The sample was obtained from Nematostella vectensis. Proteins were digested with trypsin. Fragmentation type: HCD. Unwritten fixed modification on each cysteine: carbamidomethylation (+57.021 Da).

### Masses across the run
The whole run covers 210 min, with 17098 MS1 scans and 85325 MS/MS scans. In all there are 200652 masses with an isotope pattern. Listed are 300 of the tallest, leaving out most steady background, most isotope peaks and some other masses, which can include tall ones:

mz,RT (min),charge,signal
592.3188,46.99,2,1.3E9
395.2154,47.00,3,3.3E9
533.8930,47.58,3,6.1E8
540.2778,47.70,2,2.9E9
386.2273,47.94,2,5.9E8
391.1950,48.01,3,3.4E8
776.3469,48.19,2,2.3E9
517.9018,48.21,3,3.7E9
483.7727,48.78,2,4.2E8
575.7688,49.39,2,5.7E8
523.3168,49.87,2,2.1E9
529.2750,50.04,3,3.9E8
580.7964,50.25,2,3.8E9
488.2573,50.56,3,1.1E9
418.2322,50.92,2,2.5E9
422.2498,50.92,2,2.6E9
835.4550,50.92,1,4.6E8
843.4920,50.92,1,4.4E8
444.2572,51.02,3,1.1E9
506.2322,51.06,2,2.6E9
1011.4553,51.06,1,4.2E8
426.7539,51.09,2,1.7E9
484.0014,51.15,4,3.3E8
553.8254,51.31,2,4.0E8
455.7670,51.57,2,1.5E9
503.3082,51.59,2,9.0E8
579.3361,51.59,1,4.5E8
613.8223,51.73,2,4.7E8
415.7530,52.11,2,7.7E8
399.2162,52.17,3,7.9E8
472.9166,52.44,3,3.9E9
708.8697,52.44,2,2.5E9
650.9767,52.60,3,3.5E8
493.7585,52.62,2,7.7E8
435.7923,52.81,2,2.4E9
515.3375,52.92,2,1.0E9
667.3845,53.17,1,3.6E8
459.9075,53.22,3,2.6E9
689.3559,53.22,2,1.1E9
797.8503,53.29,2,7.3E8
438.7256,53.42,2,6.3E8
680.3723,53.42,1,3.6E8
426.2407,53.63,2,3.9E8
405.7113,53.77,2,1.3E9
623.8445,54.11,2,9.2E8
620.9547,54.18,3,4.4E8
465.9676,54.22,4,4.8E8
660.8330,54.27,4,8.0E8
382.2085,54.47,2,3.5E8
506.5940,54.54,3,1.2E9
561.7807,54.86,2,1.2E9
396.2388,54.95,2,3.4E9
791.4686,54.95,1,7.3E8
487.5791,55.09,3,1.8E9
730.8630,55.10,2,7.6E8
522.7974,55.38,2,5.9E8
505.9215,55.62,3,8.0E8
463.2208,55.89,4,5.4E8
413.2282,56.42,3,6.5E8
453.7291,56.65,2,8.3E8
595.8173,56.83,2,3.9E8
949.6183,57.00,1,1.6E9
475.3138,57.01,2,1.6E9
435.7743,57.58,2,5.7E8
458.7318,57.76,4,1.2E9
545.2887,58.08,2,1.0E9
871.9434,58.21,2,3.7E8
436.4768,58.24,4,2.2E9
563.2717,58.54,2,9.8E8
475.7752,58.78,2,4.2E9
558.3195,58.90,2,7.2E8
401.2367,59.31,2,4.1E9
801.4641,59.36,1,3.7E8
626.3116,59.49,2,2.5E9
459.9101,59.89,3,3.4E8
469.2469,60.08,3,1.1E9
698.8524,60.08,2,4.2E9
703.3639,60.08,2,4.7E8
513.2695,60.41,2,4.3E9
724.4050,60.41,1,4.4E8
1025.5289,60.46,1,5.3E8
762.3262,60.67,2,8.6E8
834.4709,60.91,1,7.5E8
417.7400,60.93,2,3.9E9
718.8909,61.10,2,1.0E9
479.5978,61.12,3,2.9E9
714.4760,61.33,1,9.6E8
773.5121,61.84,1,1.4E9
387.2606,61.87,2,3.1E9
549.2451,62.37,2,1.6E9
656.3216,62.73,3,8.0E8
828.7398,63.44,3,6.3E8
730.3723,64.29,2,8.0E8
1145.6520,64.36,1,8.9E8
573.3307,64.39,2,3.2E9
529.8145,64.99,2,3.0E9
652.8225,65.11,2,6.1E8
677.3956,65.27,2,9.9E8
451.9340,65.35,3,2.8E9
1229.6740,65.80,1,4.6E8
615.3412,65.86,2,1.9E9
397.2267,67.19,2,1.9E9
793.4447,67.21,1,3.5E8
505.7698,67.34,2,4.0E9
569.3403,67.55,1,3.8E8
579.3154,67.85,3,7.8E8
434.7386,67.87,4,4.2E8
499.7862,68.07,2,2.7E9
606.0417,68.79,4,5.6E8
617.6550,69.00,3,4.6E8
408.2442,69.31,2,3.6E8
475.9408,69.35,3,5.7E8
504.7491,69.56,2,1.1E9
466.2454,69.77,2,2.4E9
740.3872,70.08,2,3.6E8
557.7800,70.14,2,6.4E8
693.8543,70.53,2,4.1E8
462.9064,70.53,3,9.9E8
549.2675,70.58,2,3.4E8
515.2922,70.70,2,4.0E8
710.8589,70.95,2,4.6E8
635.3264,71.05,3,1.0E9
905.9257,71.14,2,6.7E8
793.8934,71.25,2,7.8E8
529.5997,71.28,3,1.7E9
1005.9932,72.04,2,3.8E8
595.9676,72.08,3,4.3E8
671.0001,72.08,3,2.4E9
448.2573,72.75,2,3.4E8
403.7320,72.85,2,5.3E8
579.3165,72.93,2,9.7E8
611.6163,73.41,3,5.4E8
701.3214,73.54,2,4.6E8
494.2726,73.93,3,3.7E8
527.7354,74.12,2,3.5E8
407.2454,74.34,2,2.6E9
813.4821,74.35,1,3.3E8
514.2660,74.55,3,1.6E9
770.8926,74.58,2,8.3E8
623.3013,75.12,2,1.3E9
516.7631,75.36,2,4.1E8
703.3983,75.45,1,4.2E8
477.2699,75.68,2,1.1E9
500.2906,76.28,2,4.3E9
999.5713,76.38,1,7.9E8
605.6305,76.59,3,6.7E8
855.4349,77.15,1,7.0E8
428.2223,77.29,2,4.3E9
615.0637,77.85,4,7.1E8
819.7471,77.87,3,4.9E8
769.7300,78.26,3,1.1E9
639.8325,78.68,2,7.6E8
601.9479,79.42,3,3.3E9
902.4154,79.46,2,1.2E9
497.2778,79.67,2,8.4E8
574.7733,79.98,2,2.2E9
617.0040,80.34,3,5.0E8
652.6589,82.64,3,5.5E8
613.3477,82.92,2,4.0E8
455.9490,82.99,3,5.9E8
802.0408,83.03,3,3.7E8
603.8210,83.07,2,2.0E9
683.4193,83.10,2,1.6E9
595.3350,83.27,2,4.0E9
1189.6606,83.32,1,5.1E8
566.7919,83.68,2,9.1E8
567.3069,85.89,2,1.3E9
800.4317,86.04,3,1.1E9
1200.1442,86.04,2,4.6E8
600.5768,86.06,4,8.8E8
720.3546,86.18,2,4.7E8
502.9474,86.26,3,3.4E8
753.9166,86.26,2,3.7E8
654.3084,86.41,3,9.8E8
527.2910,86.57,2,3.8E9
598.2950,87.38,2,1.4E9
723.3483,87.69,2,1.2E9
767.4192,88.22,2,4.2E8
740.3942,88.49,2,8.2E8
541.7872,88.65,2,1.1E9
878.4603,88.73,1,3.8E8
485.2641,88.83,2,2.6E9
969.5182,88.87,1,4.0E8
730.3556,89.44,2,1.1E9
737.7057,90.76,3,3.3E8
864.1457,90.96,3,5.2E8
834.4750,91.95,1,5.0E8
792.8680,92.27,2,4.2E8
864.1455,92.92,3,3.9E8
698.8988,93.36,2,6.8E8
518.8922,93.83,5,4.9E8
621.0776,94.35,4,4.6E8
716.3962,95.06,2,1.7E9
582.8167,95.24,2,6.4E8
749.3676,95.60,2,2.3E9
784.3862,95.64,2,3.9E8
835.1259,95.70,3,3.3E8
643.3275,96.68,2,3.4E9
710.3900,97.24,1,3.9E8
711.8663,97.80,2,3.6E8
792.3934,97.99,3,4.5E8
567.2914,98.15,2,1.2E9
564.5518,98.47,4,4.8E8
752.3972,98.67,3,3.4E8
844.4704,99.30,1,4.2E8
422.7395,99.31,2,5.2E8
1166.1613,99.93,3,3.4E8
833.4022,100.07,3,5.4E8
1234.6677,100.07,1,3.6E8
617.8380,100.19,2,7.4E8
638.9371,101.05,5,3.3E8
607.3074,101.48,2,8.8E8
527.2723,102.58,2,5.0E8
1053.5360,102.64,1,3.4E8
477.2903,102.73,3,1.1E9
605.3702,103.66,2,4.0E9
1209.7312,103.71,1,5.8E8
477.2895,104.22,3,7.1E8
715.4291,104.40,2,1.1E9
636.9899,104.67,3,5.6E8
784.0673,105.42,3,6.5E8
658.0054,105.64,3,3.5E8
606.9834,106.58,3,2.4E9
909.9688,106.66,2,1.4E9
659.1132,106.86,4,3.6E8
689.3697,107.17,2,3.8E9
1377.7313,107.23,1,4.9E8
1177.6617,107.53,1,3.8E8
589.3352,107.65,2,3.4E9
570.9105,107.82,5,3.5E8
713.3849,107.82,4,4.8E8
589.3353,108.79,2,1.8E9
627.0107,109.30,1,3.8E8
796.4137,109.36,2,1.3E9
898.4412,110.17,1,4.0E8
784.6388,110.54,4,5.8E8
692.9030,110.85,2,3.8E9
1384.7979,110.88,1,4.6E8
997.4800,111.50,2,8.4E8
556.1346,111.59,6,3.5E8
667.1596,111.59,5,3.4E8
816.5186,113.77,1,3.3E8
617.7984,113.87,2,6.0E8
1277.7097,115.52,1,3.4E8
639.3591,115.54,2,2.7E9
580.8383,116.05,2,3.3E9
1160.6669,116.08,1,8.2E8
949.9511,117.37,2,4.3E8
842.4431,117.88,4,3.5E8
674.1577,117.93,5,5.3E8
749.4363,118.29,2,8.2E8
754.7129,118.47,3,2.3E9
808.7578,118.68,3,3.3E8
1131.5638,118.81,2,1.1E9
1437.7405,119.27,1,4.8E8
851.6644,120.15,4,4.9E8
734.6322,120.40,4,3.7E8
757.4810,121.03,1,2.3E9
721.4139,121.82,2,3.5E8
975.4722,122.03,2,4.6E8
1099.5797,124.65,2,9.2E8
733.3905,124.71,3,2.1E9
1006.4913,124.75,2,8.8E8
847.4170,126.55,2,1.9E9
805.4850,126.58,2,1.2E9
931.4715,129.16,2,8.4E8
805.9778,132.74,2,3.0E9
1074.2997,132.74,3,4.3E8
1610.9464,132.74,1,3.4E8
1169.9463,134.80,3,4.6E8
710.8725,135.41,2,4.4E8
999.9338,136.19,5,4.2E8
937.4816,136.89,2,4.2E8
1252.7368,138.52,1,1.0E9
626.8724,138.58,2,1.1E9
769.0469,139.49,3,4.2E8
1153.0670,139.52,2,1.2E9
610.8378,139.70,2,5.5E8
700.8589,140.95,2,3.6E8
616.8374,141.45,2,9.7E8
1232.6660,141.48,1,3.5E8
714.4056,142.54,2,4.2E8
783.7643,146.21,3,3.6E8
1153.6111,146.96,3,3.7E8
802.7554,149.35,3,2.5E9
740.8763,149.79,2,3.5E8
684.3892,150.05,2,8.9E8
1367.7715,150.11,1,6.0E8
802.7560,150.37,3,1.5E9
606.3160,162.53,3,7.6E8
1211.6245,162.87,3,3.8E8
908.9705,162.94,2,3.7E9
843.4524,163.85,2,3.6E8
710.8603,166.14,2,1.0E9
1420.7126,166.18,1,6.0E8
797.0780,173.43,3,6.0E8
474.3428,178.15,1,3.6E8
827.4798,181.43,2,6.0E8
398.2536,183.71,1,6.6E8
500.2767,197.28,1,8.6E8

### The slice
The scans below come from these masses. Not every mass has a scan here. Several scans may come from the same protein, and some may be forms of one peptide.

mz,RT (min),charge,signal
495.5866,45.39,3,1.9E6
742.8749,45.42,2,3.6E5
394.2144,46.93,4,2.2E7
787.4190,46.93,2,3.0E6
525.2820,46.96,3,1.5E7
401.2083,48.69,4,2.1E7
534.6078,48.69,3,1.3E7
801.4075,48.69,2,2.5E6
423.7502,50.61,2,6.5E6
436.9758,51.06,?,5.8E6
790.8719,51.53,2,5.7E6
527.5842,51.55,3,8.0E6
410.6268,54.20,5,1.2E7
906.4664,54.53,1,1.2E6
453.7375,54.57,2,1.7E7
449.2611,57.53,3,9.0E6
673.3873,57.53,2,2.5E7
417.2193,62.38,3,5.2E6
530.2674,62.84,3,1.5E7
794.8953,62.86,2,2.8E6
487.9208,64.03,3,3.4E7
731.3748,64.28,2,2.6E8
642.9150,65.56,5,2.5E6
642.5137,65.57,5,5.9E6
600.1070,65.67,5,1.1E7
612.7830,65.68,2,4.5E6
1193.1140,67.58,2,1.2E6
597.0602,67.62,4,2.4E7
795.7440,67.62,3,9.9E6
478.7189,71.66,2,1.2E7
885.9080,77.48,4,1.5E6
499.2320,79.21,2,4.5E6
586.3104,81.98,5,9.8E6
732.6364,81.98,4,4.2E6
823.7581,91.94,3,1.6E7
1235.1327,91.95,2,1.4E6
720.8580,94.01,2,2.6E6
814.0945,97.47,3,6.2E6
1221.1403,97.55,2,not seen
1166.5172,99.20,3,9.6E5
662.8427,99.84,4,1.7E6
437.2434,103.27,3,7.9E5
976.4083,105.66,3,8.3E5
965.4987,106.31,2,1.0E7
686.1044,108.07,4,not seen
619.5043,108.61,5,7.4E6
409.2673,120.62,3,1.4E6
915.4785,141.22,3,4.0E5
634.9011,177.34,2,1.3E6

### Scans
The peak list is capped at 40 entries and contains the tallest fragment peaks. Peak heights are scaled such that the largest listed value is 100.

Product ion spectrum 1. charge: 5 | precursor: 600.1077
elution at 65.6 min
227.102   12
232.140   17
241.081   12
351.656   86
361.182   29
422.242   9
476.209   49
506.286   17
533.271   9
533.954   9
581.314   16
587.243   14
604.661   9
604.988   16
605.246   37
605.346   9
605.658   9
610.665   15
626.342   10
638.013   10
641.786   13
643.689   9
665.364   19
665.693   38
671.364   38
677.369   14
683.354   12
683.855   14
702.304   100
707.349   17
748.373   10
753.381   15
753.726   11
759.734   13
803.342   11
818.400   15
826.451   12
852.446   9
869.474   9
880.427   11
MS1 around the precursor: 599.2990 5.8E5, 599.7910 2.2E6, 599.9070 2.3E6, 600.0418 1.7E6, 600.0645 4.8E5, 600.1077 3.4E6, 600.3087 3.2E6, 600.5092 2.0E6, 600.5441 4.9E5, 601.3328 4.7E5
Peak assignments: y6 (702.304) | y6^2+ (351.656) | y4 (476.209) | y5 (605.246) | y3 (361.182) | b6-18 (665.364) | y2 (232.140) | b7-17 (753.381) | b17^3+ (610.665) | b19^3+ (677.369) | y5-18 (587.243) | internal PE (227.102) | b8-17 (852.446) | b18^3+ (643.689) | b8 (869.474)
Possible identities:
1. QTIKPDSVVEEKPGIHAVTYTPEDEGR with an M+1 precursor (prob. 90%)

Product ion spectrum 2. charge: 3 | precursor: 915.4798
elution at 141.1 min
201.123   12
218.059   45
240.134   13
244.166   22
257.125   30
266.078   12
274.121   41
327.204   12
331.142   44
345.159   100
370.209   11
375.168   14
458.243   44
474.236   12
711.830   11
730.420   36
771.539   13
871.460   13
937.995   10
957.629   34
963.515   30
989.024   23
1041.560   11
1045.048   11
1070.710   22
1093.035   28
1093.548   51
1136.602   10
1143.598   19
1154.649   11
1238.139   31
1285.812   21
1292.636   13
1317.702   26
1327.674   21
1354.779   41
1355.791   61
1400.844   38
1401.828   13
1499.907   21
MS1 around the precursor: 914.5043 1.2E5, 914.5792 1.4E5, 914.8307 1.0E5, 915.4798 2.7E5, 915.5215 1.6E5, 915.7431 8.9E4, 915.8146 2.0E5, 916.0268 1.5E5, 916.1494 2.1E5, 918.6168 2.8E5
Peak assignments: y21^2+ (1238.139) | y10 (1317.702) | b4 (327.204) | y17^2+ (1045.048) | y9 (1154.649) | y8 (1041.560) | y19-17^2+ (1136.602) | y15^2+ (937.995)
Possible identities:
1. AVVGEEALTSEDLLYLEFLTKFEK (prob. 90%)

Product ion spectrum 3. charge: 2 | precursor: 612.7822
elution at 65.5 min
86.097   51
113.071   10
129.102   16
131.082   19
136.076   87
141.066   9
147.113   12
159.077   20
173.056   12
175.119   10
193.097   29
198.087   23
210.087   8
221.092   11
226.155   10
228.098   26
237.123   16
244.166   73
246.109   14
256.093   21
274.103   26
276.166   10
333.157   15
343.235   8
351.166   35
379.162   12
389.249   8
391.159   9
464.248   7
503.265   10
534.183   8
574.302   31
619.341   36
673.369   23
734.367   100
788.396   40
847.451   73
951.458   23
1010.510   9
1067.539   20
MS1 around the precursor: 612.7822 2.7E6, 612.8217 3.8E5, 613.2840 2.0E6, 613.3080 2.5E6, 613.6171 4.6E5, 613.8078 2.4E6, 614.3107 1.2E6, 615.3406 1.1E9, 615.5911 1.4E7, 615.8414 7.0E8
Peak assignments: imm. Y (136.076) | y2 (244.166) | y7 (788.396) | y5 (574.302) | b3 (274.103) | y8 (951.458) | y6 (673.369) | b3-18 (256.093) | y1-18 (129.102) | a3 (246.109) | b2 (173.056) | y1 (147.113) | y2-18 (226.155) | y4 (503.265) | b5-18 (534.183) | y3 (343.235)
Possible identities:
1. DGTYDVACVPK (prob. 99%)

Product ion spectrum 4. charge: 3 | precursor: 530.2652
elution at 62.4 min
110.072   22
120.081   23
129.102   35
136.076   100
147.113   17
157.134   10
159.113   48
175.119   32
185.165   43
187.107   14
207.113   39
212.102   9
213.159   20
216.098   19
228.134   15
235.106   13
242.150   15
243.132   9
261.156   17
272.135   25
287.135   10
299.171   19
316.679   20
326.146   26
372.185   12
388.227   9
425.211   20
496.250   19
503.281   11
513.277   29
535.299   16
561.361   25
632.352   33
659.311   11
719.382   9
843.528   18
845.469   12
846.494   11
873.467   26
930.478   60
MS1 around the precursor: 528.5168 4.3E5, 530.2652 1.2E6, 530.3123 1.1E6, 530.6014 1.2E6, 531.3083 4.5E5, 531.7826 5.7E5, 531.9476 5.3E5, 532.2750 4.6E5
Peak assignments: imm. Y (136.076) | y8 (930.478) | a2 (207.113) | y5 (632.352) | y1 (175.119) | internal STH (326.146) | imm. F (120.081) | imm. H (110.072) | y5^2+ (316.679) | internal STHV (425.211) | y4 (535.299) | b2 (235.106) | b6 (659.311) | y6 (719.382) | internal PN (212.102) | y3 (388.227)
Possible identities:
1. YASTHVPNSPFNVR (prob. 99%)

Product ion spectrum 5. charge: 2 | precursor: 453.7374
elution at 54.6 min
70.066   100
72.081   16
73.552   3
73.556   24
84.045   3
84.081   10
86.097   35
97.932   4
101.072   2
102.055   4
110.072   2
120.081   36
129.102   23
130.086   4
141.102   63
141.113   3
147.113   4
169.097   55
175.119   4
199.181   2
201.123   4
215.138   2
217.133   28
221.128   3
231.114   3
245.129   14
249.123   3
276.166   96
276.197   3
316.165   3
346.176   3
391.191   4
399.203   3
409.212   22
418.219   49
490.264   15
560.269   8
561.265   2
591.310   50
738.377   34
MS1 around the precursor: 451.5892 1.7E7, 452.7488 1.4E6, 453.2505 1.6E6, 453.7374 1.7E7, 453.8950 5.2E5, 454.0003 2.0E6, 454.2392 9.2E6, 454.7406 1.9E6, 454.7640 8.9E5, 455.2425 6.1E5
Peak assignments: imm. P (70.066) | y2 (276.166) | a2 (141.102) | b2 (169.097) | y5 (591.310) | y7^2+ (418.219) | imm. F (120.081) | y6 (738.377) | internal PF-28 (217.133) | y7-18^2+ (409.212) | imm. V (72.081) | y4 (490.264) | internal PF (245.129) | internal PFTVD (560.269) | y3 (391.191) | y1 (175.119) | internal TV (201.123) | internal FT-28 (221.128) | b4-18 (399.203) | internal PFT (346.176) | internal FT (249.123) | internal FT-18 (231.114) | b3 (316.165)
Possible identities:
1. APFTVDTR (prob. 99%)

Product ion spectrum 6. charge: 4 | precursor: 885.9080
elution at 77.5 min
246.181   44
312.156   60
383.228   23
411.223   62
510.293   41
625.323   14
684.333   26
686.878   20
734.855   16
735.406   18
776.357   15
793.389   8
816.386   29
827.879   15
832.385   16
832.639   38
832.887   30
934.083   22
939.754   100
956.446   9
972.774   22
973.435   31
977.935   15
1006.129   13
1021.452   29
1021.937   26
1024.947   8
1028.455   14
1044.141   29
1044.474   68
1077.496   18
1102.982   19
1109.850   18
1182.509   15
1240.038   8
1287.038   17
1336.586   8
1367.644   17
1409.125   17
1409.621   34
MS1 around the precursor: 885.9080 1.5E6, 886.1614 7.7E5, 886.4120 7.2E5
Peak assignments: y24^3+ (939.754) | y27^3+ isotope (1044.474) | b4 (411.223) | b3 (312.156) | y2 (246.181) | internal PVDVV (510.293) | y29^4+ isotope (832.639) | y24^2+ isotope (1409.621) | y29^4+ 2nd isotope (832.887) | y17^2+ (1021.452) | y27^3+ (1044.141) | y14^2+ (816.386) | y12^2+ (684.333) | a4 (383.228) | y25^3+ (972.774) | y18^2+ (1102.982) | y24^2+ (1409.125) | y12 (1367.644) | y29^4+ (832.385) | y13^2+ (734.855) | y16^2+ (977.935) | b6 (625.323) | b18-17^2+ (1028.455)
Possible identities:
1. DVPVDVVPNKDGTYSCYYTPEDEGRHSVDVK (prob. 85%)

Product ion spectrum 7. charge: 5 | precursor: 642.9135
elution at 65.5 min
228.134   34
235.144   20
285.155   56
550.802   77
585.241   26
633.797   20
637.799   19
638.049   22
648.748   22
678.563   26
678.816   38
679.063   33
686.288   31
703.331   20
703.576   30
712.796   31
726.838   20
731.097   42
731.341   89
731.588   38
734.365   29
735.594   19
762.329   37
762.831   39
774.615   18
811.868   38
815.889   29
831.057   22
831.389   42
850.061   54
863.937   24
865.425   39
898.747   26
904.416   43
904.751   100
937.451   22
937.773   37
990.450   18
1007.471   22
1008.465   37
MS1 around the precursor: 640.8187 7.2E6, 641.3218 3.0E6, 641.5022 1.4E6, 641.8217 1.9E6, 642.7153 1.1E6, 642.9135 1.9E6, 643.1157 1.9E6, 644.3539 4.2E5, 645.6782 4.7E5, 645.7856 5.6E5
Peak assignments: y23^3+ isotope (904.751) | b11^2+ (550.802) | internal GVQ (285.155) | y22^3+ (850.061) | y23^3+ (904.416) | y21^3+ isotope (831.389) | y12^2+ isotope (762.831) | y13^2+ (811.868) | y12^2+ (762.329) | y5 (686.288) | y11^2+ (712.796) | y4 (585.241) | y10^2+ (648.748) | y21^3+ (831.057) | y24^3+ (937.451)
Possible identities:
1. LGVQVYGPGKTEQEVVVKDNEDHTYSCR with an M+3 precursor (prob. 70%)
2. LGVQVYGPGKTEQ(deam)EVVVKDNEDHTYSCR with an M+2 precursor (prob. 15%)

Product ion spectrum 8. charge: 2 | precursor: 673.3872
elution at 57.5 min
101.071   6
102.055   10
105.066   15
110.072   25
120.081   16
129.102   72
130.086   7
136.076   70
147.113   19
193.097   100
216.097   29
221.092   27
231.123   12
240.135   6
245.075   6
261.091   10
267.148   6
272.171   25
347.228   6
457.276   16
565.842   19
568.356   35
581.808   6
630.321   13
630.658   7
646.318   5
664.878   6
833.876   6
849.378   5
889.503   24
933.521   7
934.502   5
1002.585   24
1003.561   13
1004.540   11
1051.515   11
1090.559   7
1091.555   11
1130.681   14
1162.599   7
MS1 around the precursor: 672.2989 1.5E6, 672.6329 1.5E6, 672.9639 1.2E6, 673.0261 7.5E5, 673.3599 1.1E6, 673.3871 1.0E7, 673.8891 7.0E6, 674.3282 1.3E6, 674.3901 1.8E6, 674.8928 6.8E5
Peak assignments: y1-18 (129.102) | b2 (216.097) | y9 (1002.585) | y8 (889.503) | y1 (147.113) | y10^2+ (565.842) | b4 (457.276) | y10 (1130.681) | imm. E (102.055) | y1-17 (130.086) | y3 (347.228) | prec-17^2+ (664.878) | imm. Q (101.071)
Possible identities:
1. SQKIENVSISLK (prob. 90%)

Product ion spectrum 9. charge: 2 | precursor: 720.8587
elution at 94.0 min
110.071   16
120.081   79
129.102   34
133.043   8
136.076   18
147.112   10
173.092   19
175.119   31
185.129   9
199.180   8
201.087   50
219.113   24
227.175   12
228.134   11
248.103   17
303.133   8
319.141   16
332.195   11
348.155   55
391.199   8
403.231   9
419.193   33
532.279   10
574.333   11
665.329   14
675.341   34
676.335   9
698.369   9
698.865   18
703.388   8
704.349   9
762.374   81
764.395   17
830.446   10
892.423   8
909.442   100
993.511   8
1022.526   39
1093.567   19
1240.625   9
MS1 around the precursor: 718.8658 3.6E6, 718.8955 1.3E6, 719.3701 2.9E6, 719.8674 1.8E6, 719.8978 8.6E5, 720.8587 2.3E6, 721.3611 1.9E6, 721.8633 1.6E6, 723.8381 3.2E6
Peak assignments: y8 (909.442) | y7 (762.374) | imm. F (120.081) | b3 (348.155) | b2 (201.087) | y9 (1022.526) | y6 (675.341) | b4 (419.193) | y1 (175.119) | internal FA (219.113) | y10 (1093.567) | a2 (173.092) | internal FAL (332.195) | b5 (532.279) | internal AL (185.129) | y12-18^2+ (676.335) | y11 (1240.625) | y3 (403.231) | y8-17 (892.423) | a4 (391.199)
Possible identities:
1. AEFALFSGTNVER (prob. 99%)

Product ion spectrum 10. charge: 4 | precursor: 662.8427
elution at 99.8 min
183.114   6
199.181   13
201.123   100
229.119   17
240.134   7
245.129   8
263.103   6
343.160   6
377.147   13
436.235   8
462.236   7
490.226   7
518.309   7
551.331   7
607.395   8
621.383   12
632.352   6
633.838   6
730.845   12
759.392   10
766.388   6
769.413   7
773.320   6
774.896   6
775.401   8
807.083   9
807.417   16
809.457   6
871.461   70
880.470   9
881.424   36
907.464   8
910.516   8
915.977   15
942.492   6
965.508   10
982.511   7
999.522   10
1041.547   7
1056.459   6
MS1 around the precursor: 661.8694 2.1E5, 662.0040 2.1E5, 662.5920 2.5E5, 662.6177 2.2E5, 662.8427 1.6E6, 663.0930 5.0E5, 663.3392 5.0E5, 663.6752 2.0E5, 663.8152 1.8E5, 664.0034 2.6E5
Peak assignments: a2 (201.123) | y8 (871.461) | b2 (229.119) | y21^3+ isotope (807.417) | y16^2+ (915.977) | internal FDN (377.147) | y9 (999.522) | y17^2+ (965.508) | y21^3+ (807.083) | y8^2+ (436.235) | y16-17^2+ (907.464) | internal IFDN (490.226) | internal DNL (343.160) | y22^4+ (633.838) | internal FD (263.103)
Possible identities:
1. DIFDNLVAFKENNKQPISAEAQR with an M+1 precursor (prob. 85%)

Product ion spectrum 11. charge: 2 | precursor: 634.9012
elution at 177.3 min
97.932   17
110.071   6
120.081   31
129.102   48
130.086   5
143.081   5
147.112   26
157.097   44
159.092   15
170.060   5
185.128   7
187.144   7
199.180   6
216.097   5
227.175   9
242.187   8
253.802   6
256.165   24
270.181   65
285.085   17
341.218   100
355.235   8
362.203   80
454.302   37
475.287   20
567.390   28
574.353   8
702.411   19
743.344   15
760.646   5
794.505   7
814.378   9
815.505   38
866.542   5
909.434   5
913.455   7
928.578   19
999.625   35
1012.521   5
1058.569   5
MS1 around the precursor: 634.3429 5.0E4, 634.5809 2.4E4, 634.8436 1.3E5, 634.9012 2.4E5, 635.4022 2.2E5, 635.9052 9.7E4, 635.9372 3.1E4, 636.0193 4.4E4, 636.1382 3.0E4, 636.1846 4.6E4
Peak assignments: b3 (341.218) | y3 (362.203) | b2 (270.181) | a1 (129.102) | b1 (157.097) | y7 (815.505) | b4 (454.302) | y9 (999.625) | b5 (567.390) | y1 (147.112) | y4 (475.287) | y6 (702.411) | y8 (928.578) | internal LL (227.175) | internal LLQ (355.235) | y5 (574.353) | a2 (242.187) | b7 (794.505) | internal IA (185.128) | internal LL-28 (199.180) | internal SQ (216.097) | y1-17 (130.086)
Possible identities:
1. (carb)-LIALLQVLSQK (prob. 90%)

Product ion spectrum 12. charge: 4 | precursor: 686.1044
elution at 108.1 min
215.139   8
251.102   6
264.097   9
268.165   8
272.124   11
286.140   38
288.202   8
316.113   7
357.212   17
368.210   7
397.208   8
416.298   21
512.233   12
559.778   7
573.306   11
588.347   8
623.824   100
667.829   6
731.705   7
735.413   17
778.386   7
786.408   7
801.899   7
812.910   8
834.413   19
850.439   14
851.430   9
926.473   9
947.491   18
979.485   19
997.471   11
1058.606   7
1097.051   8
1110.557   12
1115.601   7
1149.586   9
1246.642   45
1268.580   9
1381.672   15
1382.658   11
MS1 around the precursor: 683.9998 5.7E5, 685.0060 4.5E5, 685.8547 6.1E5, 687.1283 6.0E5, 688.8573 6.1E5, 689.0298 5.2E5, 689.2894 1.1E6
Peak assignments: y11^2+ (623.824) | y11 (1246.642) | b3 (286.140) | y3 (416.298) | y8 (979.485) | y6 (735.413) | b14 (1381.672) | y7 (850.439) | b11 (1110.557) | internal PGLED (512.233) | internal GDV (272.124) | y10 (1149.586) | internal PGLE (397.208) | internal GIP (268.165) | y5 (588.347) | y21^3+ (731.705) | y6^2+ (368.210)
Possible identities:
1. IGDVYPVGHTADVGIPGLEDFGDLRK with an M+1 precursor (prob. 90%)

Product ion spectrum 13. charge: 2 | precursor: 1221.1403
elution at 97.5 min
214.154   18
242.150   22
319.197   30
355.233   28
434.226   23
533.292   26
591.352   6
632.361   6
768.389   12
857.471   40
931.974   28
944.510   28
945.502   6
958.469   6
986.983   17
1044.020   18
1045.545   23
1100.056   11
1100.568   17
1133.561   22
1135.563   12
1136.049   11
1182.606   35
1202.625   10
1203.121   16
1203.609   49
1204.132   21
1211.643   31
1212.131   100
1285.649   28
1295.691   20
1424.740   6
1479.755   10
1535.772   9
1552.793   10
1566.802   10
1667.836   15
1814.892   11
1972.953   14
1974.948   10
Peak assignments: prec-17^2+ (1212.131) | y8 (857.471) | y11 (1182.606) | prec-18^2+ (1211.643) | y3 (319.197) | b3 (355.233) | y9 (944.510) | y5 (533.292) | y10 (1045.545) | y4 (434.226) | b2 (242.150) | y12 (1295.691) | a2 (214.154) | y18^2+ (986.983) | y15 (1667.836) | y18 (1972.953) | y14-17^2+ (768.389) | y20^2+ (1100.056) | y16 (1814.892) | y14 (1552.793) | b13-17 (1479.755) | y14-17 (1535.772) | y6 (632.361) | b17-18^2+ (945.502) | y17^2+ (958.469) | y13 (1424.740)
Possible identities:
1. QILLGTFDQEIHTSPQVVDTAK with an M+1 precursor (prob. 99%)

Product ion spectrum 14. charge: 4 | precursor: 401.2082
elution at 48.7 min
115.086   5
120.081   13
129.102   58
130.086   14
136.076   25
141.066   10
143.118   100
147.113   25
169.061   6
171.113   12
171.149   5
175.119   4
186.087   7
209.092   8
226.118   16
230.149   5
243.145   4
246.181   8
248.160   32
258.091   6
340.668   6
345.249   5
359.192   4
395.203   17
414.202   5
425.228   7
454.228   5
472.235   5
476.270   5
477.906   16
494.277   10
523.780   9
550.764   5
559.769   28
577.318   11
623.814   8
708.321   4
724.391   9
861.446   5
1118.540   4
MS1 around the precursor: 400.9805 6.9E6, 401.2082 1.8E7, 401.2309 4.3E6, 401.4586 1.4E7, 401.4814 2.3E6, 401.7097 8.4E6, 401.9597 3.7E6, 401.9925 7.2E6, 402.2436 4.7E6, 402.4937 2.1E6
Peak assignments: a2 (143.118) | y1-18 (129.102) | y2 (248.160) | y9^2+ (559.769) | y1 (147.113) | y12^3+ (477.906) | y1-17 (130.086) | imm. F (120.081) | b2 (171.113) | y5 (577.318) | y6 (724.391) | y10^2+ (623.814) | internal AN (186.087) | internal PC (258.091) | y11^3+ (454.228) | y2-18 (230.149) | y4 (476.270) | y7 (861.446) | y9-18^2+ (550.764) | y3-18 (359.192) | internal NK (243.145)
Possible identities:
1. GIANKPCHFTVETK (prob. 99%)

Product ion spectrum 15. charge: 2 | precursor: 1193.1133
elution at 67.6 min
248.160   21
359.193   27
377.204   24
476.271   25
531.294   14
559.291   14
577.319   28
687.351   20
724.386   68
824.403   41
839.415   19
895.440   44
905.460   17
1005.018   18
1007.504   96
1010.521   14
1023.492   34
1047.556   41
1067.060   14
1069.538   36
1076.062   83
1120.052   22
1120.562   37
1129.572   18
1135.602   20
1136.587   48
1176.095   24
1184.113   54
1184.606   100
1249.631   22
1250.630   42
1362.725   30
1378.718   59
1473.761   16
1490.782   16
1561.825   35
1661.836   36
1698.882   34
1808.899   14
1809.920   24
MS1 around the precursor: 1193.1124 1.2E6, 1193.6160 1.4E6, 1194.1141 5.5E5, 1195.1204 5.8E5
Peak assignments: prec-17^2+ (1184.606) | y9 (1007.504) | y20^2+ (1076.062) | y6 (724.386) | b13 (1378.718) | prec-18^2+ (1184.113) | b11 (1136.587) | b9 (895.440) | b12 (1250.630) | b8 (824.403) | y19^2+ (1047.556) | b21^2+ isotope (1120.562) | b16 (1661.836) | b20^2+ (1069.538) | y14 (1561.825) | b10 (1023.492) | y15 (1698.882) | y12 (1362.725) | y5 (577.319) | y3-18 (359.193) | y4 (476.271) | y3 (377.204) | y16-17 (1809.920) | y11 (1249.631) | b21^2+ (1120.052) | y2 (248.160) | b7 (687.351) | y10 (1135.602) | y7 (839.415) | b19^2+ (1005.018) | y16-17^2+ (905.460) | y13-17 (1473.761) | y13 (1490.782) | y20-18^2+ (1067.060) | a6 (531.294) | b6 (559.291) | b17 (1808.899)
Possible identities:
1. AYGPGLQHAQLNKPADFTVETK (prob. 99%)

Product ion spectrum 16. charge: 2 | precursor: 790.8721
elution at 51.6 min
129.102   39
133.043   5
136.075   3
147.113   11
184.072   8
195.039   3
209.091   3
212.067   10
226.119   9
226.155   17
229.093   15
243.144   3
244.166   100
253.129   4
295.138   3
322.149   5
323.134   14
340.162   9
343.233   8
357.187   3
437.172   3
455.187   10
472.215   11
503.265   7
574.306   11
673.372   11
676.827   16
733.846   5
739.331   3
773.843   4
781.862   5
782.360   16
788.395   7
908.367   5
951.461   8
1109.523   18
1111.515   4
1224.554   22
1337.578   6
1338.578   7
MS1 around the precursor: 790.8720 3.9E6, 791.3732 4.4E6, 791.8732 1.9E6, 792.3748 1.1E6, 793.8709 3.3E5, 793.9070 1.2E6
Relative to scan 3, the neutral mass is about 356.18 Da heavier. Shared peaks include that scan's y1, y2, y3, y4, y5, y6, y7 and y8.
Peak assignments: y2 (244.166) | y1-18 (129.102) | y11 (1224.554) | y10 (1109.523) | y2-18 (226.155) | y12^2+ (676.827) | prec-17^2+ (782.360) | b2 (229.093) | b4 (472.215) | y6 (673.372) | y1 (147.113) | y5 (574.306) | b2-17 (212.067) | b4-17 (455.187) | b3-17 (340.162) | y3 (343.233) | y8 (951.461) | y4 (503.265) | y7 (788.395) | b12 isotope (1338.578) | b12 (1337.578) | imm. C(cam) (133.043) | b8 (908.367) | prec-18^2+ (781.862) | y13^2+ (733.846) | b3 (357.187) | internal NK (243.144) | imm. Y (136.075)
Possible identities:
1. NNKDGTYDVACVPK (prob. 99%)

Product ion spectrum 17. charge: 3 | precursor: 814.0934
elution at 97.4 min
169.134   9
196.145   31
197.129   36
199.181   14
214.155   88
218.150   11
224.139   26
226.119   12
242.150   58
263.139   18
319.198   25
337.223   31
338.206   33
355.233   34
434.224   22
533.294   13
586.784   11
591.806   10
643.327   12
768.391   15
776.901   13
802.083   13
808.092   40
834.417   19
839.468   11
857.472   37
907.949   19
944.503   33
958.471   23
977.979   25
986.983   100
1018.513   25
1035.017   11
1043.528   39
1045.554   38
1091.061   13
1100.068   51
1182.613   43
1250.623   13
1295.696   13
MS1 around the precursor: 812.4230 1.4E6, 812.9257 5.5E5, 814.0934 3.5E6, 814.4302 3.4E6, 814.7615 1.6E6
Peak assignments: y18^2+ (986.983) | a2 (214.155) | b2 (242.150) | y20^2+ (1100.068) | y11 (1182.613) | prec-18^3+ (808.092) | y19^2+ (1043.528) | y10 (1045.554) | y8 (857.472) | b3 (355.233) | y9 (944.503) | b3-17 (338.206) | b3-18 (337.223) | b2-18 (224.139) | y18-18^2+ (977.979) | y3 (319.198) | y17^2+ (958.471) | y4 (434.224) | y15^2+ (834.417) | y16^2+ (907.949) | y14-17^2+ (768.391) | y12 (1295.696) | y14^2+ (776.901) | y5 (533.294) | y20-18^2+ (1091.061) | internal PQ (226.119) | y2 (218.150) | y19-17^2+ (1035.017) | y8-18 (839.468) | y11^2+ (591.806)
Possible identities:
1. QILLGTFDQEIHTSPQVVDTAK (prob. 99%)

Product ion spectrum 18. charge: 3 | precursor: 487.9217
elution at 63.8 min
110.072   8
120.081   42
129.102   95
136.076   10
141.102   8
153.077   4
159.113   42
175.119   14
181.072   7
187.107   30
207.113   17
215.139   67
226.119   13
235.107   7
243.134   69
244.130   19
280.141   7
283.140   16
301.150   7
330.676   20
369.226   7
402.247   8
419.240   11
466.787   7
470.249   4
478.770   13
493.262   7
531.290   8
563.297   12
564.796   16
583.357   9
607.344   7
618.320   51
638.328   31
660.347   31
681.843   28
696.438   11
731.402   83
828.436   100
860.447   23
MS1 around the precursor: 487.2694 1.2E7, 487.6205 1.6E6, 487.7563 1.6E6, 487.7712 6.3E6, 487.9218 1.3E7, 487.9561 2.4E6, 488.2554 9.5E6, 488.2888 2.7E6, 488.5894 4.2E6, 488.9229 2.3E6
Peak assignments: y8 (828.436) | imm. F (120.081) | a2 (159.113) | y6 (660.347) | y12^2+ (638.328) | b2 (187.107) | y13^2+ (681.843) | y6^2+ (330.676) | internal DK (244.130) | internal SF-28 (207.113) | y11^2+ (564.796) | y1 (175.119) | internal APG (226.119) | y9^2+ (478.770) | y5 (563.297) | y3 (419.240) | internal SF (235.107) | internal GDK (301.150)
Possible identities:
1. VSFGDKPAPGSPFR (prob. 99%)
Probably co-isolated: IEISELNR (2+), giving b2 (243.134) | y3 (402.247) | y4 (531.290) | y5 (618.320) | y6 (731.402) | y7 (860.447)

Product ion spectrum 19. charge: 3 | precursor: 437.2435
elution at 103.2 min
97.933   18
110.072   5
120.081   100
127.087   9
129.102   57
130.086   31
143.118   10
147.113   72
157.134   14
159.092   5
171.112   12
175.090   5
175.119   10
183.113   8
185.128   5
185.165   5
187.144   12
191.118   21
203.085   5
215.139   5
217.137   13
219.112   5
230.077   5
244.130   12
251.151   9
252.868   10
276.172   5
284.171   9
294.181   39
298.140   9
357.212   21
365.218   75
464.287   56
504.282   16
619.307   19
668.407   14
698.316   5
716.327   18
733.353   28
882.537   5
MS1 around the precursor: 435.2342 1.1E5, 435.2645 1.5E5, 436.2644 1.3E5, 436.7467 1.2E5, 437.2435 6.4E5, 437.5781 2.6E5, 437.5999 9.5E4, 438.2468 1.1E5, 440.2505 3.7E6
Peak assignments: imm. F (120.081) | y3 (365.218) | y1 (147.113) | y1-18 (129.102) | y4 (464.287) | y2 (294.181) | y1-17 (130.086) | b6 (733.353) | internal AF-28 (191.118) | b3 (357.212) | b5 (619.307) | b6-17 (716.327) | b4 (504.282) | b2 (244.130) | internal VA (171.112) | internal VA-28 (143.118) | y3^2+ (183.113) | internal AF (219.112) | internal DN (230.077) | y2-18 (276.172)
Possible identities:
1. KDIFDNLVAFK (prob. 99%)

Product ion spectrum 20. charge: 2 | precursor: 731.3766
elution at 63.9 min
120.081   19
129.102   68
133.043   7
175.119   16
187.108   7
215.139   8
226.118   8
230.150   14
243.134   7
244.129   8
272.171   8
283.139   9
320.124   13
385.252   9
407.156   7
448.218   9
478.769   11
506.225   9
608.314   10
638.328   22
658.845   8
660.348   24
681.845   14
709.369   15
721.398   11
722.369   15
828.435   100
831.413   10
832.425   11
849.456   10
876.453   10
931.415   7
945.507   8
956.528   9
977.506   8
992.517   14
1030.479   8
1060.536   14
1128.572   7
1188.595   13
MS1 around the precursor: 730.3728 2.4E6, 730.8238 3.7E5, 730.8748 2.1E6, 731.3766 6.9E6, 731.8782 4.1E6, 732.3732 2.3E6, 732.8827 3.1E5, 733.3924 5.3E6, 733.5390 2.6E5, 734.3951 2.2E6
Same neutral mass as scan 18, at another charge and at about the same time. The peaks in common include scan 18's b2, y1, y6, y8, y9^2+, y12^2+ and y13^2+.
Peak assignments: y8 (828.435) | y6 (660.348) | y12^2+ (638.328) | imm. F (120.081) | y1 (175.119) | prec-18^2+ (722.369) | y13^2+ (681.845) | internal FGD (320.124) | y9^2+ (478.769) | internal FGDK (448.218) | y9 (956.528) | b5 (506.225) | internal DK (244.129) | internal APG (226.118) | internal SFGD (407.156) | b2 (187.108) | y11 (1128.572)
Possible identities:
1. VSFGDKPAPGSPFR (prob. 99%)

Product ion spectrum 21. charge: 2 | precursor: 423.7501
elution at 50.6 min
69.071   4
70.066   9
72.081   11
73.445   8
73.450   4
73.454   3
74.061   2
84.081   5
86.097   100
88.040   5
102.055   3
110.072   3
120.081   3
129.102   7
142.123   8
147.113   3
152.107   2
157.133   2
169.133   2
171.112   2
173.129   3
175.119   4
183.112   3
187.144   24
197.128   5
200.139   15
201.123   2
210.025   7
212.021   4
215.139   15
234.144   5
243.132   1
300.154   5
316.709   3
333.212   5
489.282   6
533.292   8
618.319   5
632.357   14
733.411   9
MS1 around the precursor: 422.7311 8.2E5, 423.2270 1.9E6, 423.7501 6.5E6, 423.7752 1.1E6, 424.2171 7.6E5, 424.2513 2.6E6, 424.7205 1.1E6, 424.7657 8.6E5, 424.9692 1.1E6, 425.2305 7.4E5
Peak assignments: imm. L/I (86.097) | a2 (187.144) | b2 (215.139) | y6 (632.357) | imm. V (72.081) | y7 (733.411) | y5 (533.292) | y1-18 (129.102) | y2 (234.144) | imm. K-17 (84.081) | b2-18 (197.128) | internal VAE (300.154) | y3 (333.212) | y1 (147.113) | internal TV-18 (183.112) | internal TV-28 (173.129) | imm. E (102.055) | internal TV (201.123) | imm. T (74.061) | internal VA (171.112)
Possible identities:
1. ITVAEVSK (prob. 99%)

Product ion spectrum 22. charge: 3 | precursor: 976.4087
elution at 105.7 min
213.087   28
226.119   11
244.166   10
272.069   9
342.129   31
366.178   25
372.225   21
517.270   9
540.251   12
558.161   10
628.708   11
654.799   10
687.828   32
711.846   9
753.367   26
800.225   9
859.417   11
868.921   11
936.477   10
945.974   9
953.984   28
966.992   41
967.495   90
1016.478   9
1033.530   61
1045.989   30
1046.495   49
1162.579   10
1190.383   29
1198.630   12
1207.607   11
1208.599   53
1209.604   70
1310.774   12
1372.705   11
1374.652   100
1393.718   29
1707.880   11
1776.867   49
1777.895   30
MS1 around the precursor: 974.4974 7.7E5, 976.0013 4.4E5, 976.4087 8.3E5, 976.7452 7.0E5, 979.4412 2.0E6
Peak assignments: y12 (1374.652) | y9 (1033.530) | y12^2+ (687.828) | internal PDE (342.129) | b11 (1190.383) | y10 (1162.579) | y8 (936.477) | b5 (558.161) | y9^2+ (517.270) | b2-17 (272.069)
Possible identities:
1. CQDN(-nh3)GDGSCNVTYVPDEPGEYNINVK (prob. 15%)
2. CQ(-nh3)DNGDGSCNVTYVPDEPGEYNINVK (prob. 15%)
3. CQDNGDGSCN(-nh3)VTYVPDEPGEYNINVK (prob. 10%)

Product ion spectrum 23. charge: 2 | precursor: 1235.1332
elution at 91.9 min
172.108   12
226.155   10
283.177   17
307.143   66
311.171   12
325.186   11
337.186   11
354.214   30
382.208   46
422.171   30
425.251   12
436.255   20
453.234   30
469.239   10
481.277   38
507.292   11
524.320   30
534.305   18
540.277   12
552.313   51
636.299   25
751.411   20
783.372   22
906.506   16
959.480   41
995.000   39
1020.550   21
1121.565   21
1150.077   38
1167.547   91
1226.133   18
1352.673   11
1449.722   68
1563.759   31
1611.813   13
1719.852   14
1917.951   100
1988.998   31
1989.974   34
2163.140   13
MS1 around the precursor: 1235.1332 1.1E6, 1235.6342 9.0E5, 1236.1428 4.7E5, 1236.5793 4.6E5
Peak assignments: y17 (1917.951) | y9 (1167.547) | y12 (1449.722) | y2 (307.143) | b7 (552.313) | b5 (382.208) | y17^2+ (959.480) | y18^2+ (995.000) | b6 (481.277) | y22^2+ (1150.077) | y13 (1563.759) | y18 (1988.998) | a5 (354.214) | y3 (422.171) | a7 (524.320) | y5 (636.299) | y6 (783.372) | y21^2+ (1121.565) | b12 (1020.550) | prec-18^2+ (1226.133) | b7-18 (534.305) | internal PGK (283.177) | b11 (906.506) | y15 (1719.852) | b22 (2163.140) | internal VNP (311.171) | y11 (1352.673) | b4 (325.186) | internal KP (226.155) | internal PTGVN (469.239)
Possible identities:
1. VAGPGVAPTGVNPGKPTWFTIDCK (prob. 99%)

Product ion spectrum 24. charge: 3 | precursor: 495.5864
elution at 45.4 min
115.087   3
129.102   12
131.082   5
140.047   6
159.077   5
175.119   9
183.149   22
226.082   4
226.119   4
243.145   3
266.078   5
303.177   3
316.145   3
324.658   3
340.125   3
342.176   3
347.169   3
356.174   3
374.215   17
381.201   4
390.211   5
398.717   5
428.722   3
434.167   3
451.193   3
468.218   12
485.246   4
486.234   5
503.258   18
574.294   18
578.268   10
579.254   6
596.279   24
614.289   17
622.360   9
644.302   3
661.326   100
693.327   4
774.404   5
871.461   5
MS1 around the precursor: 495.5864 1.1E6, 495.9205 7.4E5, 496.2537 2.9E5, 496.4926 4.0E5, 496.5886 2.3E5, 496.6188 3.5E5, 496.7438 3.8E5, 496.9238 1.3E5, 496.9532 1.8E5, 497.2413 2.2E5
Peak assignments: y6 (661.326) | b5-18 (596.279) | y4 (503.258) | y5 (574.294) | y3 (374.215) | b5 (614.289) | b4-18 (468.218) | y1 (175.119) | y8 (871.461) | b4 (486.234) | internal SA (159.077) | internal SA-28 (131.082) | y7 (774.404) | y4-18 (485.246) | b6-18 (693.327) | b2-18 (226.082) | internal QP (226.119) | b3-18 (340.125) | y6-17 (644.302) | y2 (303.177) | b6^2+ (356.174) | internal NK (243.145) | b6-18^2+ (347.169)
Possible identities:
1. ENNKQPISAEAQR (prob. 99%)

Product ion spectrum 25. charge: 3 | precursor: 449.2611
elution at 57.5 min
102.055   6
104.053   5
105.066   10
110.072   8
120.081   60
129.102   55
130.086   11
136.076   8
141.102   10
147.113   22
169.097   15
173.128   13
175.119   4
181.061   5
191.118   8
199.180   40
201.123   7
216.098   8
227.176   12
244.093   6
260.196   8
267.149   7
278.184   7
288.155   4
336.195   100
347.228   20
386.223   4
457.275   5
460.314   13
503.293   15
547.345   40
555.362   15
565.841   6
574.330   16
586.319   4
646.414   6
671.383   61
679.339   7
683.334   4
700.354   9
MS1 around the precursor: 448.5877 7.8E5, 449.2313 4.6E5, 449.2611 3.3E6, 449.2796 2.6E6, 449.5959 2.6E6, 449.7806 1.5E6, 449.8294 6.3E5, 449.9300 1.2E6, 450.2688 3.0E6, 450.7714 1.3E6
The same neutral mass as scan 8, in a different charge state and at about the same time. The peaks in common include that scan's b2, b4, y1, y3 and y10^2+.
Peak assignments: y1-18 (129.102) | y5 (547.345) | y1 (147.113) | y3 (347.228) | y4 (460.314) | y1-17 (130.086) | y2 (260.196) | b2 (216.098) | imm. E (102.055) | y10^2+ (565.841) | y6 (646.414) | b4 (457.275) | internal SIS (288.155) | b5 (586.319) | b6-17 (683.334)
Possible identities:
1. SQKIENVSISLK (prob. 99%)

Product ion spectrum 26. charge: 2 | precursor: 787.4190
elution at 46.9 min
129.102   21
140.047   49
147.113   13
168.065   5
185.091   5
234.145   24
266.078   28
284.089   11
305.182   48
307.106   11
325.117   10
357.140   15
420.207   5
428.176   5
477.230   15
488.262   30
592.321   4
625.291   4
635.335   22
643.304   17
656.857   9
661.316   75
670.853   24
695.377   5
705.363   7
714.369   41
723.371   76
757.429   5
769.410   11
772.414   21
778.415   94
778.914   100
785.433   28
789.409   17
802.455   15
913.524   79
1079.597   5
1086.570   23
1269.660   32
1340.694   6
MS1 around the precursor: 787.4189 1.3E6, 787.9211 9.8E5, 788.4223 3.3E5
Peak assignments: prec-17^2+ (778.914) | prec-18^2+ (778.415) | b8 (913.524) | y7 (661.316) | y3 (305.182) | b14^2+ (714.369) | b12 (1269.660) | b4 (488.262) | b7 (785.433) | y2 (234.145) | b13^2+ (670.853) | y11 (1086.570) | b12^2+ (635.335) | y1-18 (129.102) | y8 (789.409) | y7-18 (643.304) | internal PSGD (357.140) | y5 (477.230) | y1 (147.113) | b14-18^2+ (705.363) | b13 (1340.694) | b2 (185.091) | y13^2+ (695.377) | b10-18 (1079.597) | internal PSGDA (428.176) | y4 (420.207)
Possible identities:
1. SPFRPTVKPSGDASK (prob. 99%)

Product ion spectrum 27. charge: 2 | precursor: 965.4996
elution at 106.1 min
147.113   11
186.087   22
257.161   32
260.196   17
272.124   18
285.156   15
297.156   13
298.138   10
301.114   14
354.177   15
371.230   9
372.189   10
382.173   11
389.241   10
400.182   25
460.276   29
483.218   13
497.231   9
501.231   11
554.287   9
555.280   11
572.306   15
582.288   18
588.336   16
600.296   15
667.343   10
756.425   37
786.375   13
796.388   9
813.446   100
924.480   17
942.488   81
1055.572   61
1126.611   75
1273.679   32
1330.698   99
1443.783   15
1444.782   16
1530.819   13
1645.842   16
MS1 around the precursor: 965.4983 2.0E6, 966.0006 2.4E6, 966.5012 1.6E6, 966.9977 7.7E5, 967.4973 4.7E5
Peak assignments: y8 (813.446) | y13 (1330.698) | y9 (942.488) | y11 (1126.611) | y10 (1055.572) | y7 (756.425) | y12 (1273.679) | a4 (257.161) | y4 (460.276) | b5 (400.182) | b3 (186.087) | b7-18 (582.288) | internal GVD (272.124) | y2 (260.196) | y9-18 (924.480) | y16 (1645.842) | y14 isotope (1444.782) | y5 (588.336) | internal GPAQ (354.177) | y14 (1443.783) | b4 (285.156) | a7 (572.306) | b7 (600.296) | y15 (1530.819) | internal PAQ (297.156) | b9-18 (786.375) | y1 (147.113) | b5-18 (382.173) | y3 (389.241) | a5 (372.189) | y3-18 (371.230)
Possible identities:
1. GAGVDSLGFAIEGPAQAEIK (prob. 99%)

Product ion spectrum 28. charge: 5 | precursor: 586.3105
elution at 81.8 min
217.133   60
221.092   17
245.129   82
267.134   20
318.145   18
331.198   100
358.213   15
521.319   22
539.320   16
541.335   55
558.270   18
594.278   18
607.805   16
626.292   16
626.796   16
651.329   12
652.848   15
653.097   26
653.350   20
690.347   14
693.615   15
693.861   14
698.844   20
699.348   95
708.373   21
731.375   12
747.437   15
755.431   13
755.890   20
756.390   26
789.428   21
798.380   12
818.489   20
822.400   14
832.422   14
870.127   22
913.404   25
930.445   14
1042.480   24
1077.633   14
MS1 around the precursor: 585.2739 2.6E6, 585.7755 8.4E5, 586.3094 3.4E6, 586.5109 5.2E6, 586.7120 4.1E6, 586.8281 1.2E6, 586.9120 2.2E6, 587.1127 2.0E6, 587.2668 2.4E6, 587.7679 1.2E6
Peak assignments: y3 (331.198) | y5 (541.335) | y25^3+ (870.127) | y22^3+ (789.428) | y10^2+ (539.320) | y10 (1077.633) | y7 (755.431)
Possible identities:
1. VGYGGQPIHGSPFHVMVSPPKVDPIPSK (prob. 90%)

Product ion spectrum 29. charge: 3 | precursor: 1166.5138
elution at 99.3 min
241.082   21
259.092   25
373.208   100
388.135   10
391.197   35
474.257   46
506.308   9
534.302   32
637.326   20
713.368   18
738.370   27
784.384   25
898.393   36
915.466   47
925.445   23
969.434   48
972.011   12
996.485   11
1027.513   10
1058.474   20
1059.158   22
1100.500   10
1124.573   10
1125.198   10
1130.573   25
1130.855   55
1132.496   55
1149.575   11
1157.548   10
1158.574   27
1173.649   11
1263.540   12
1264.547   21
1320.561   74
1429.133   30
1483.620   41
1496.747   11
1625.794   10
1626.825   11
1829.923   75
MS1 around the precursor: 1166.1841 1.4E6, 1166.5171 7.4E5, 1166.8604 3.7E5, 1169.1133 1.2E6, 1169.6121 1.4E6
Peak assignments: y3 (373.208) | y11 (1320.561) | y9 (1132.496) | y8 (969.434) | y4 (474.257) | y12 (1483.620) | y7 (898.393) | y6 (738.370) | b7 (784.384) | internal EE (259.092) | internal EE-18 (241.082) | y10 isotope (1264.547) | y5 (637.326) | internal PVKCDI (713.368) | y10 (1263.540) | b13 (1496.747) | internal EEE (388.135) | b14 (1625.794)
Possible identities:
1. VVDDLNQPVKCDIEEEEYGMYACTYTPEK with an M+2 precursor (prob. 90%)

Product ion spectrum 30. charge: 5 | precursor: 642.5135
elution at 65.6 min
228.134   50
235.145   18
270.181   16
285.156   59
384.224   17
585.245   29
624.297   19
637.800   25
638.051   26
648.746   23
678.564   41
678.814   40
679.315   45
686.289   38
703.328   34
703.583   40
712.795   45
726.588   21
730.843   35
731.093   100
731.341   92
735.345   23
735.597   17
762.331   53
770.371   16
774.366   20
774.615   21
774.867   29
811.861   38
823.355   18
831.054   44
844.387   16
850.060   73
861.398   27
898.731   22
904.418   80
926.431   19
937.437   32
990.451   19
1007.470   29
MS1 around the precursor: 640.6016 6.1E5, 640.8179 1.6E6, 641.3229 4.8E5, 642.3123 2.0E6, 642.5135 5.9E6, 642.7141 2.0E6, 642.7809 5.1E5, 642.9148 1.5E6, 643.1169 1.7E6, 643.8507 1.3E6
Peak assignments: y23^3+ (904.418) | y22^3+ (850.060) | internal GVQ (285.156) | y12^2+ (762.331) | y11^2+ (712.795) | y21^3+ (831.054) | y13^2+ (811.861) | y5 (686.289) | y24^3+ (937.437) | y4 (585.245) | y14^2+ (861.398) | y10^2+ (648.746) | y6 (823.355) | internal GVQV (384.224) | b3 (270.181)
Possible identities:
1. LGVQVYGPGKTEQEVVVKDNEDHTYSCR with an M+1 precursor (prob. 95%)

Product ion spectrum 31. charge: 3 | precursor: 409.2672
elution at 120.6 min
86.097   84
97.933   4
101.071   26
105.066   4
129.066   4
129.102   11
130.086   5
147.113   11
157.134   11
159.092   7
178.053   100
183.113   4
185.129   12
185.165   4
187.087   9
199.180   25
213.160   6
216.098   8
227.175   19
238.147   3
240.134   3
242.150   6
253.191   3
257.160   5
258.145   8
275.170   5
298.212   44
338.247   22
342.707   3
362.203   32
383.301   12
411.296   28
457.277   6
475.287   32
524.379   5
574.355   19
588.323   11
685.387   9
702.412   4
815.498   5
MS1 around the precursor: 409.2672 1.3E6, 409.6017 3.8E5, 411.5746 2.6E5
Relative to scan 11, this peptide measures about 43.01 Da lighter. The peaks in common include that scan's y1, y3, y4, y5, y6 and y7. Moved by the same mass: scan 11's b2 to 227.175, b3 to 298.212, b4 to 411.296, b5 to 524.379.
Peak assignments: imm. L/I (86.097) | b3 (298.212) | y3 (362.203) | y4 (475.287) | b4 (411.296) | imm. Q (101.071) | a2 (199.180) | b2 (227.175) | y5 (574.355) | internal IA (185.129) | a4 (383.301) | internal IA-28 (157.134) | y1 (147.113) | y1-18 (129.102) | y6-17 (685.387) | y2-17 (258.145) | internal SQ (216.098) | internal LQ (242.150) | y4-18 (457.277) | internal VL (213.160) | y1-17 (130.086) | b5 (524.379) | y2 (275.170) | y2-18 (257.160) | y7 (815.498) | y6 (702.412) | internal VL-28 (185.165) | y6-18^2+ (342.707) | y4^2+ (238.147)
Possible identities:
1. LIALLQVLSQK (prob. 99%)

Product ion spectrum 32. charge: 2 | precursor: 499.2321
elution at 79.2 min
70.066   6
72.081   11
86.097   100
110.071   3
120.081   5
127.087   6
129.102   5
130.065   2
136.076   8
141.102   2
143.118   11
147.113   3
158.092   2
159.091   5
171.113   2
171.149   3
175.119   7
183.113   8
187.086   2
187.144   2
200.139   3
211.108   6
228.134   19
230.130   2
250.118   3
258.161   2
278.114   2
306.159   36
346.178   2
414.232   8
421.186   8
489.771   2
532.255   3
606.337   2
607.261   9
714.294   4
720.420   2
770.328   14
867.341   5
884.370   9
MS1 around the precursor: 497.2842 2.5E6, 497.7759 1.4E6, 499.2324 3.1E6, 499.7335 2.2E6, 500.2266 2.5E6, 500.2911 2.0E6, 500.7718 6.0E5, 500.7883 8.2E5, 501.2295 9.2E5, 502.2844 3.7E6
Peak assignments: imm. L/I (86.097) | y2 (306.159) | b2 (228.134) | y5 (770.328) | y4 (607.261) | y6 (884.370) | imm. Y (136.076) | y3 (421.186) | y1 (175.119) | b2-17 (211.108) | imm. W (159.091) | y6-17 (867.341) | a2 (200.139) | internal NY-28 (250.118) | y1-17 (158.092) | internal NY (278.114)
Possible identities:
1. INYWDMR (prob. 99%)

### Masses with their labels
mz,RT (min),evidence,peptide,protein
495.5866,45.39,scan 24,ENNKQPISAEAQR,Peptidase M3A/M3B catalytic domain-containing protein (A7RJZ8)
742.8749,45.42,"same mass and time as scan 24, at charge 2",ENNKQPISAEAQR,Peptidase M3A/M3B catalytic domain-containing protein (A7RJZ8)
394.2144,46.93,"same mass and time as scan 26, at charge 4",SPFRPTVKPSGDASK,Calponin-homology (CH) domain-containing protein (A7RNL3)
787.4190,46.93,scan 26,SPFRPTVKPSGDASK,Calponin-homology (CH) domain-containing protein (A7RNL3)
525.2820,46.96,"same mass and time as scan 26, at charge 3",SPFRPTVKPSGDASK,Calponin-homology (CH) domain-containing protein (A7RNL3)
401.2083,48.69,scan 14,GIANKPCHFTVETK,Calponin-homology (CH) domain-containing protein (A7RNL3)
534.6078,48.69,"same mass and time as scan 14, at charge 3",GIANKPCHFTVETK,Calponin-homology (CH) domain-containing protein (A7RNL3)
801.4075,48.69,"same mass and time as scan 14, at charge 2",GIANKPCHFTVETK,Calponin-homology (CH) domain-containing protein (A7RNL3)
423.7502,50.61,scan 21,ITVAEVSK,Calponin-homology (CH) domain-containing protein (A7RNL3)
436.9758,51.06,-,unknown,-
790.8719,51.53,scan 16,NNKDGTYDVACVPK,Calponin-homology (CH) domain-containing protein (A7RNL3)
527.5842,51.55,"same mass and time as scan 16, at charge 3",NNKDGTYDVACVPK,Calponin-homology (CH) domain-containing protein (A7RNL3)
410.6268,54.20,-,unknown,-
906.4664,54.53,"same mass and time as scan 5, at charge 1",APFTVDTR,Calponin-homology (CH) domain-containing protein (A7RNL3)
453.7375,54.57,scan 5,APFTVDTR,Calponin-homology (CH) domain-containing protein (A7RNL3)
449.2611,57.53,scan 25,SQKIENVSISLK,Calponin-homology (CH) domain-containing protein (A7RNL3)
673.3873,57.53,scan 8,SQKIENVSISLK,Calponin-homology (CH) domain-containing protein (A7RNL3)
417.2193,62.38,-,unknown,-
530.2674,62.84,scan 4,YASTHVPNSPFNVR,Calponin-homology (CH) domain-containing protein (A7RNL3)
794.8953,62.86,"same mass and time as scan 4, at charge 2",YASTHVPNSPFNVR,Calponin-homology (CH) domain-containing protein (A7RNL3)
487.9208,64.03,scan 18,VSFGDKPAPGSPFR,Calponin-homology (CH) domain-containing protein (A7RNL3)
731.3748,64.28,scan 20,VSFGDKPAPGSPFR,Calponin-homology (CH) domain-containing protein (A7RNL3)
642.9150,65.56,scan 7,LGVQVYGPGKTEQEVVVKDNEDHTYSCR with an M+3 precursor (uncertain),Calponin-homology (CH) domain-containing protein (A7RNL3)
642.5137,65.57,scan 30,LGVQVYGPGKTEQEVVVKDNEDHTYSCR with an M+1 precursor,Calponin-homology (CH) domain-containing protein (A7RNL3)
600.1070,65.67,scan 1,QTIKPDSVVEEKPGIHAVTYTPEDEGR with an M+1 precursor,Calponin-homology (CH) domain-containing protein (A7RNL3)
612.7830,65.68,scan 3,DGTYDVACVPK,Calponin-homology (CH) domain-containing protein (A7RNL3)
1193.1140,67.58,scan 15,AYGPGLQHAQLNKPADFTVETK,Calponin-homology (CH) domain-containing protein (A7RNL3)
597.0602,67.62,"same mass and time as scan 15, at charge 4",AYGPGLQHAQLNKPADFTVETK,Calponin-homology (CH) domain-containing protein (A7RNL3)
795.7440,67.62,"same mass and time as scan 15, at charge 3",AYGPGLQHAQLNKPADFTVETK,Calponin-homology (CH) domain-containing protein (A7RNL3)
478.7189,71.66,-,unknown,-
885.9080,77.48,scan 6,DVPVDVVPNKDGTYSCYYTPEDEGRHSVDVK,Calponin-homology (CH) domain-containing protein (A7RNL3)
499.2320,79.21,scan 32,INYWDMR,Peptidase M3A/M3B catalytic domain-containing protein (A7RJZ8)
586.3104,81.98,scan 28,VGYGGQPIHGSPFHVMVSPPKVDPIPSK,Calponin-homology (CH) domain-containing protein (A7RNL3)
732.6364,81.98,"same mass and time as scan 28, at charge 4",VGYGGQPIHGSPFHVMVSPPKVDPIPSK,Calponin-homology (CH) domain-containing protein (A7RNL3)
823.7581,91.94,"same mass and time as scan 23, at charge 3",VAGPGVAPTGVNPGKPTWFTIDCK,Calponin-homology (CH) domain-containing protein (A7RNL3)
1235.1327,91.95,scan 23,VAGPGVAPTGVNPGKPTWFTIDCK,Calponin-homology (CH) domain-containing protein (A7RNL3)
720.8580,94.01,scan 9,AEFALFSGTNVER,Peptidase M3A/M3B catalytic domain-containing protein (A7RJZ8)
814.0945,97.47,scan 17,QILLGTFDQEIHTSPQVVDTAK,Peptidase M3A/M3B catalytic domain-containing protein (A7RJZ8)
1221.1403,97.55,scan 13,QILLGTFDQEIHTSPQVVDTAK with an M+1 precursor,Peptidase M3A/M3B catalytic domain-containing protein (A7RJZ8)
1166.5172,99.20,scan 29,VVDDLNQPVKCDIEEEEYGMYACTYTPEK with an M+2 precursor,Calponin-homology (CH) domain-containing protein (A7RNL3)
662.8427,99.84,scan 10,DIFDNLVAFKENNKQPISAEAQR with an M+1 precursor,Peptidase M3A/M3B catalytic domain-containing protein (A7RJZ8)
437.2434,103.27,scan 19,KDIFDNLVAFK,Peptidase M3A/M3B catalytic domain-containing protein (A7RJZ8)
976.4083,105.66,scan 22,CQDN(-nh3)GDGSCNVTYVPDEPGEYNINVK (only a guess),"Calponin-homology (CH) domain-containing protein (A7RNL3), if the peptide is right"
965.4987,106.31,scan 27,GAGVDSLGFAIEGPAQAEIK,Calponin-homology (CH) domain-containing protein (A7RNL3)
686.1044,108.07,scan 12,IGDVYPVGHTADVGIPGLEDFGDLRK with an M+1 precursor,Calponin-homology (CH) domain-containing protein (A7RNL3)
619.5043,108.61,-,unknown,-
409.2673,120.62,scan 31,LIALLQVLSQK,Calponin-homology (CH) domain-containing protein (A7RNL3)
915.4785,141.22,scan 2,AVVGEEALTSEDLLYLEFLTKFEK,Vacuolar proton pump subunit B (A7S0L1)
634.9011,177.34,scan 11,(carb)-LIALLQVLSQK,Calponin-homology (CH) domain-containing protein (A7RNL3)

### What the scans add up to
- Scans 1, 3, 4, 5, 6, 7, 8, 11, 12, 14, 15, 16, 18, 20, 21, 23, 25, 26, 27, 28, 29, 30 and 31: 19 peptides of Calponin-homology (CH) domain-containing protein (NEMVEDRAFT_v1g239614, A7RNL3). These scans cover residues 399-409, 422-433, 638-665, 884-911, 930-937, 1018-1051, 1325-1353, 1388-1411, 1435-1442, 1461-1474, 1583-1604, 1717-1743, 1750-1763, 1854-1868, 1911-1941, 2018-2031 and 2246-2271 of its 3367 residues. Scan 22 may belong here too.
- Scans 9, 10, 13, 17, 19, 24 and 32: 6 peptides of Peptidase M3A/M3B catalytic domain-containing protein (NEMVEDRAFT_v1g178888, A7RJZ8). These scans cover residues 103-126, 318-324, 472-484 and 540-561 of its 666 residues.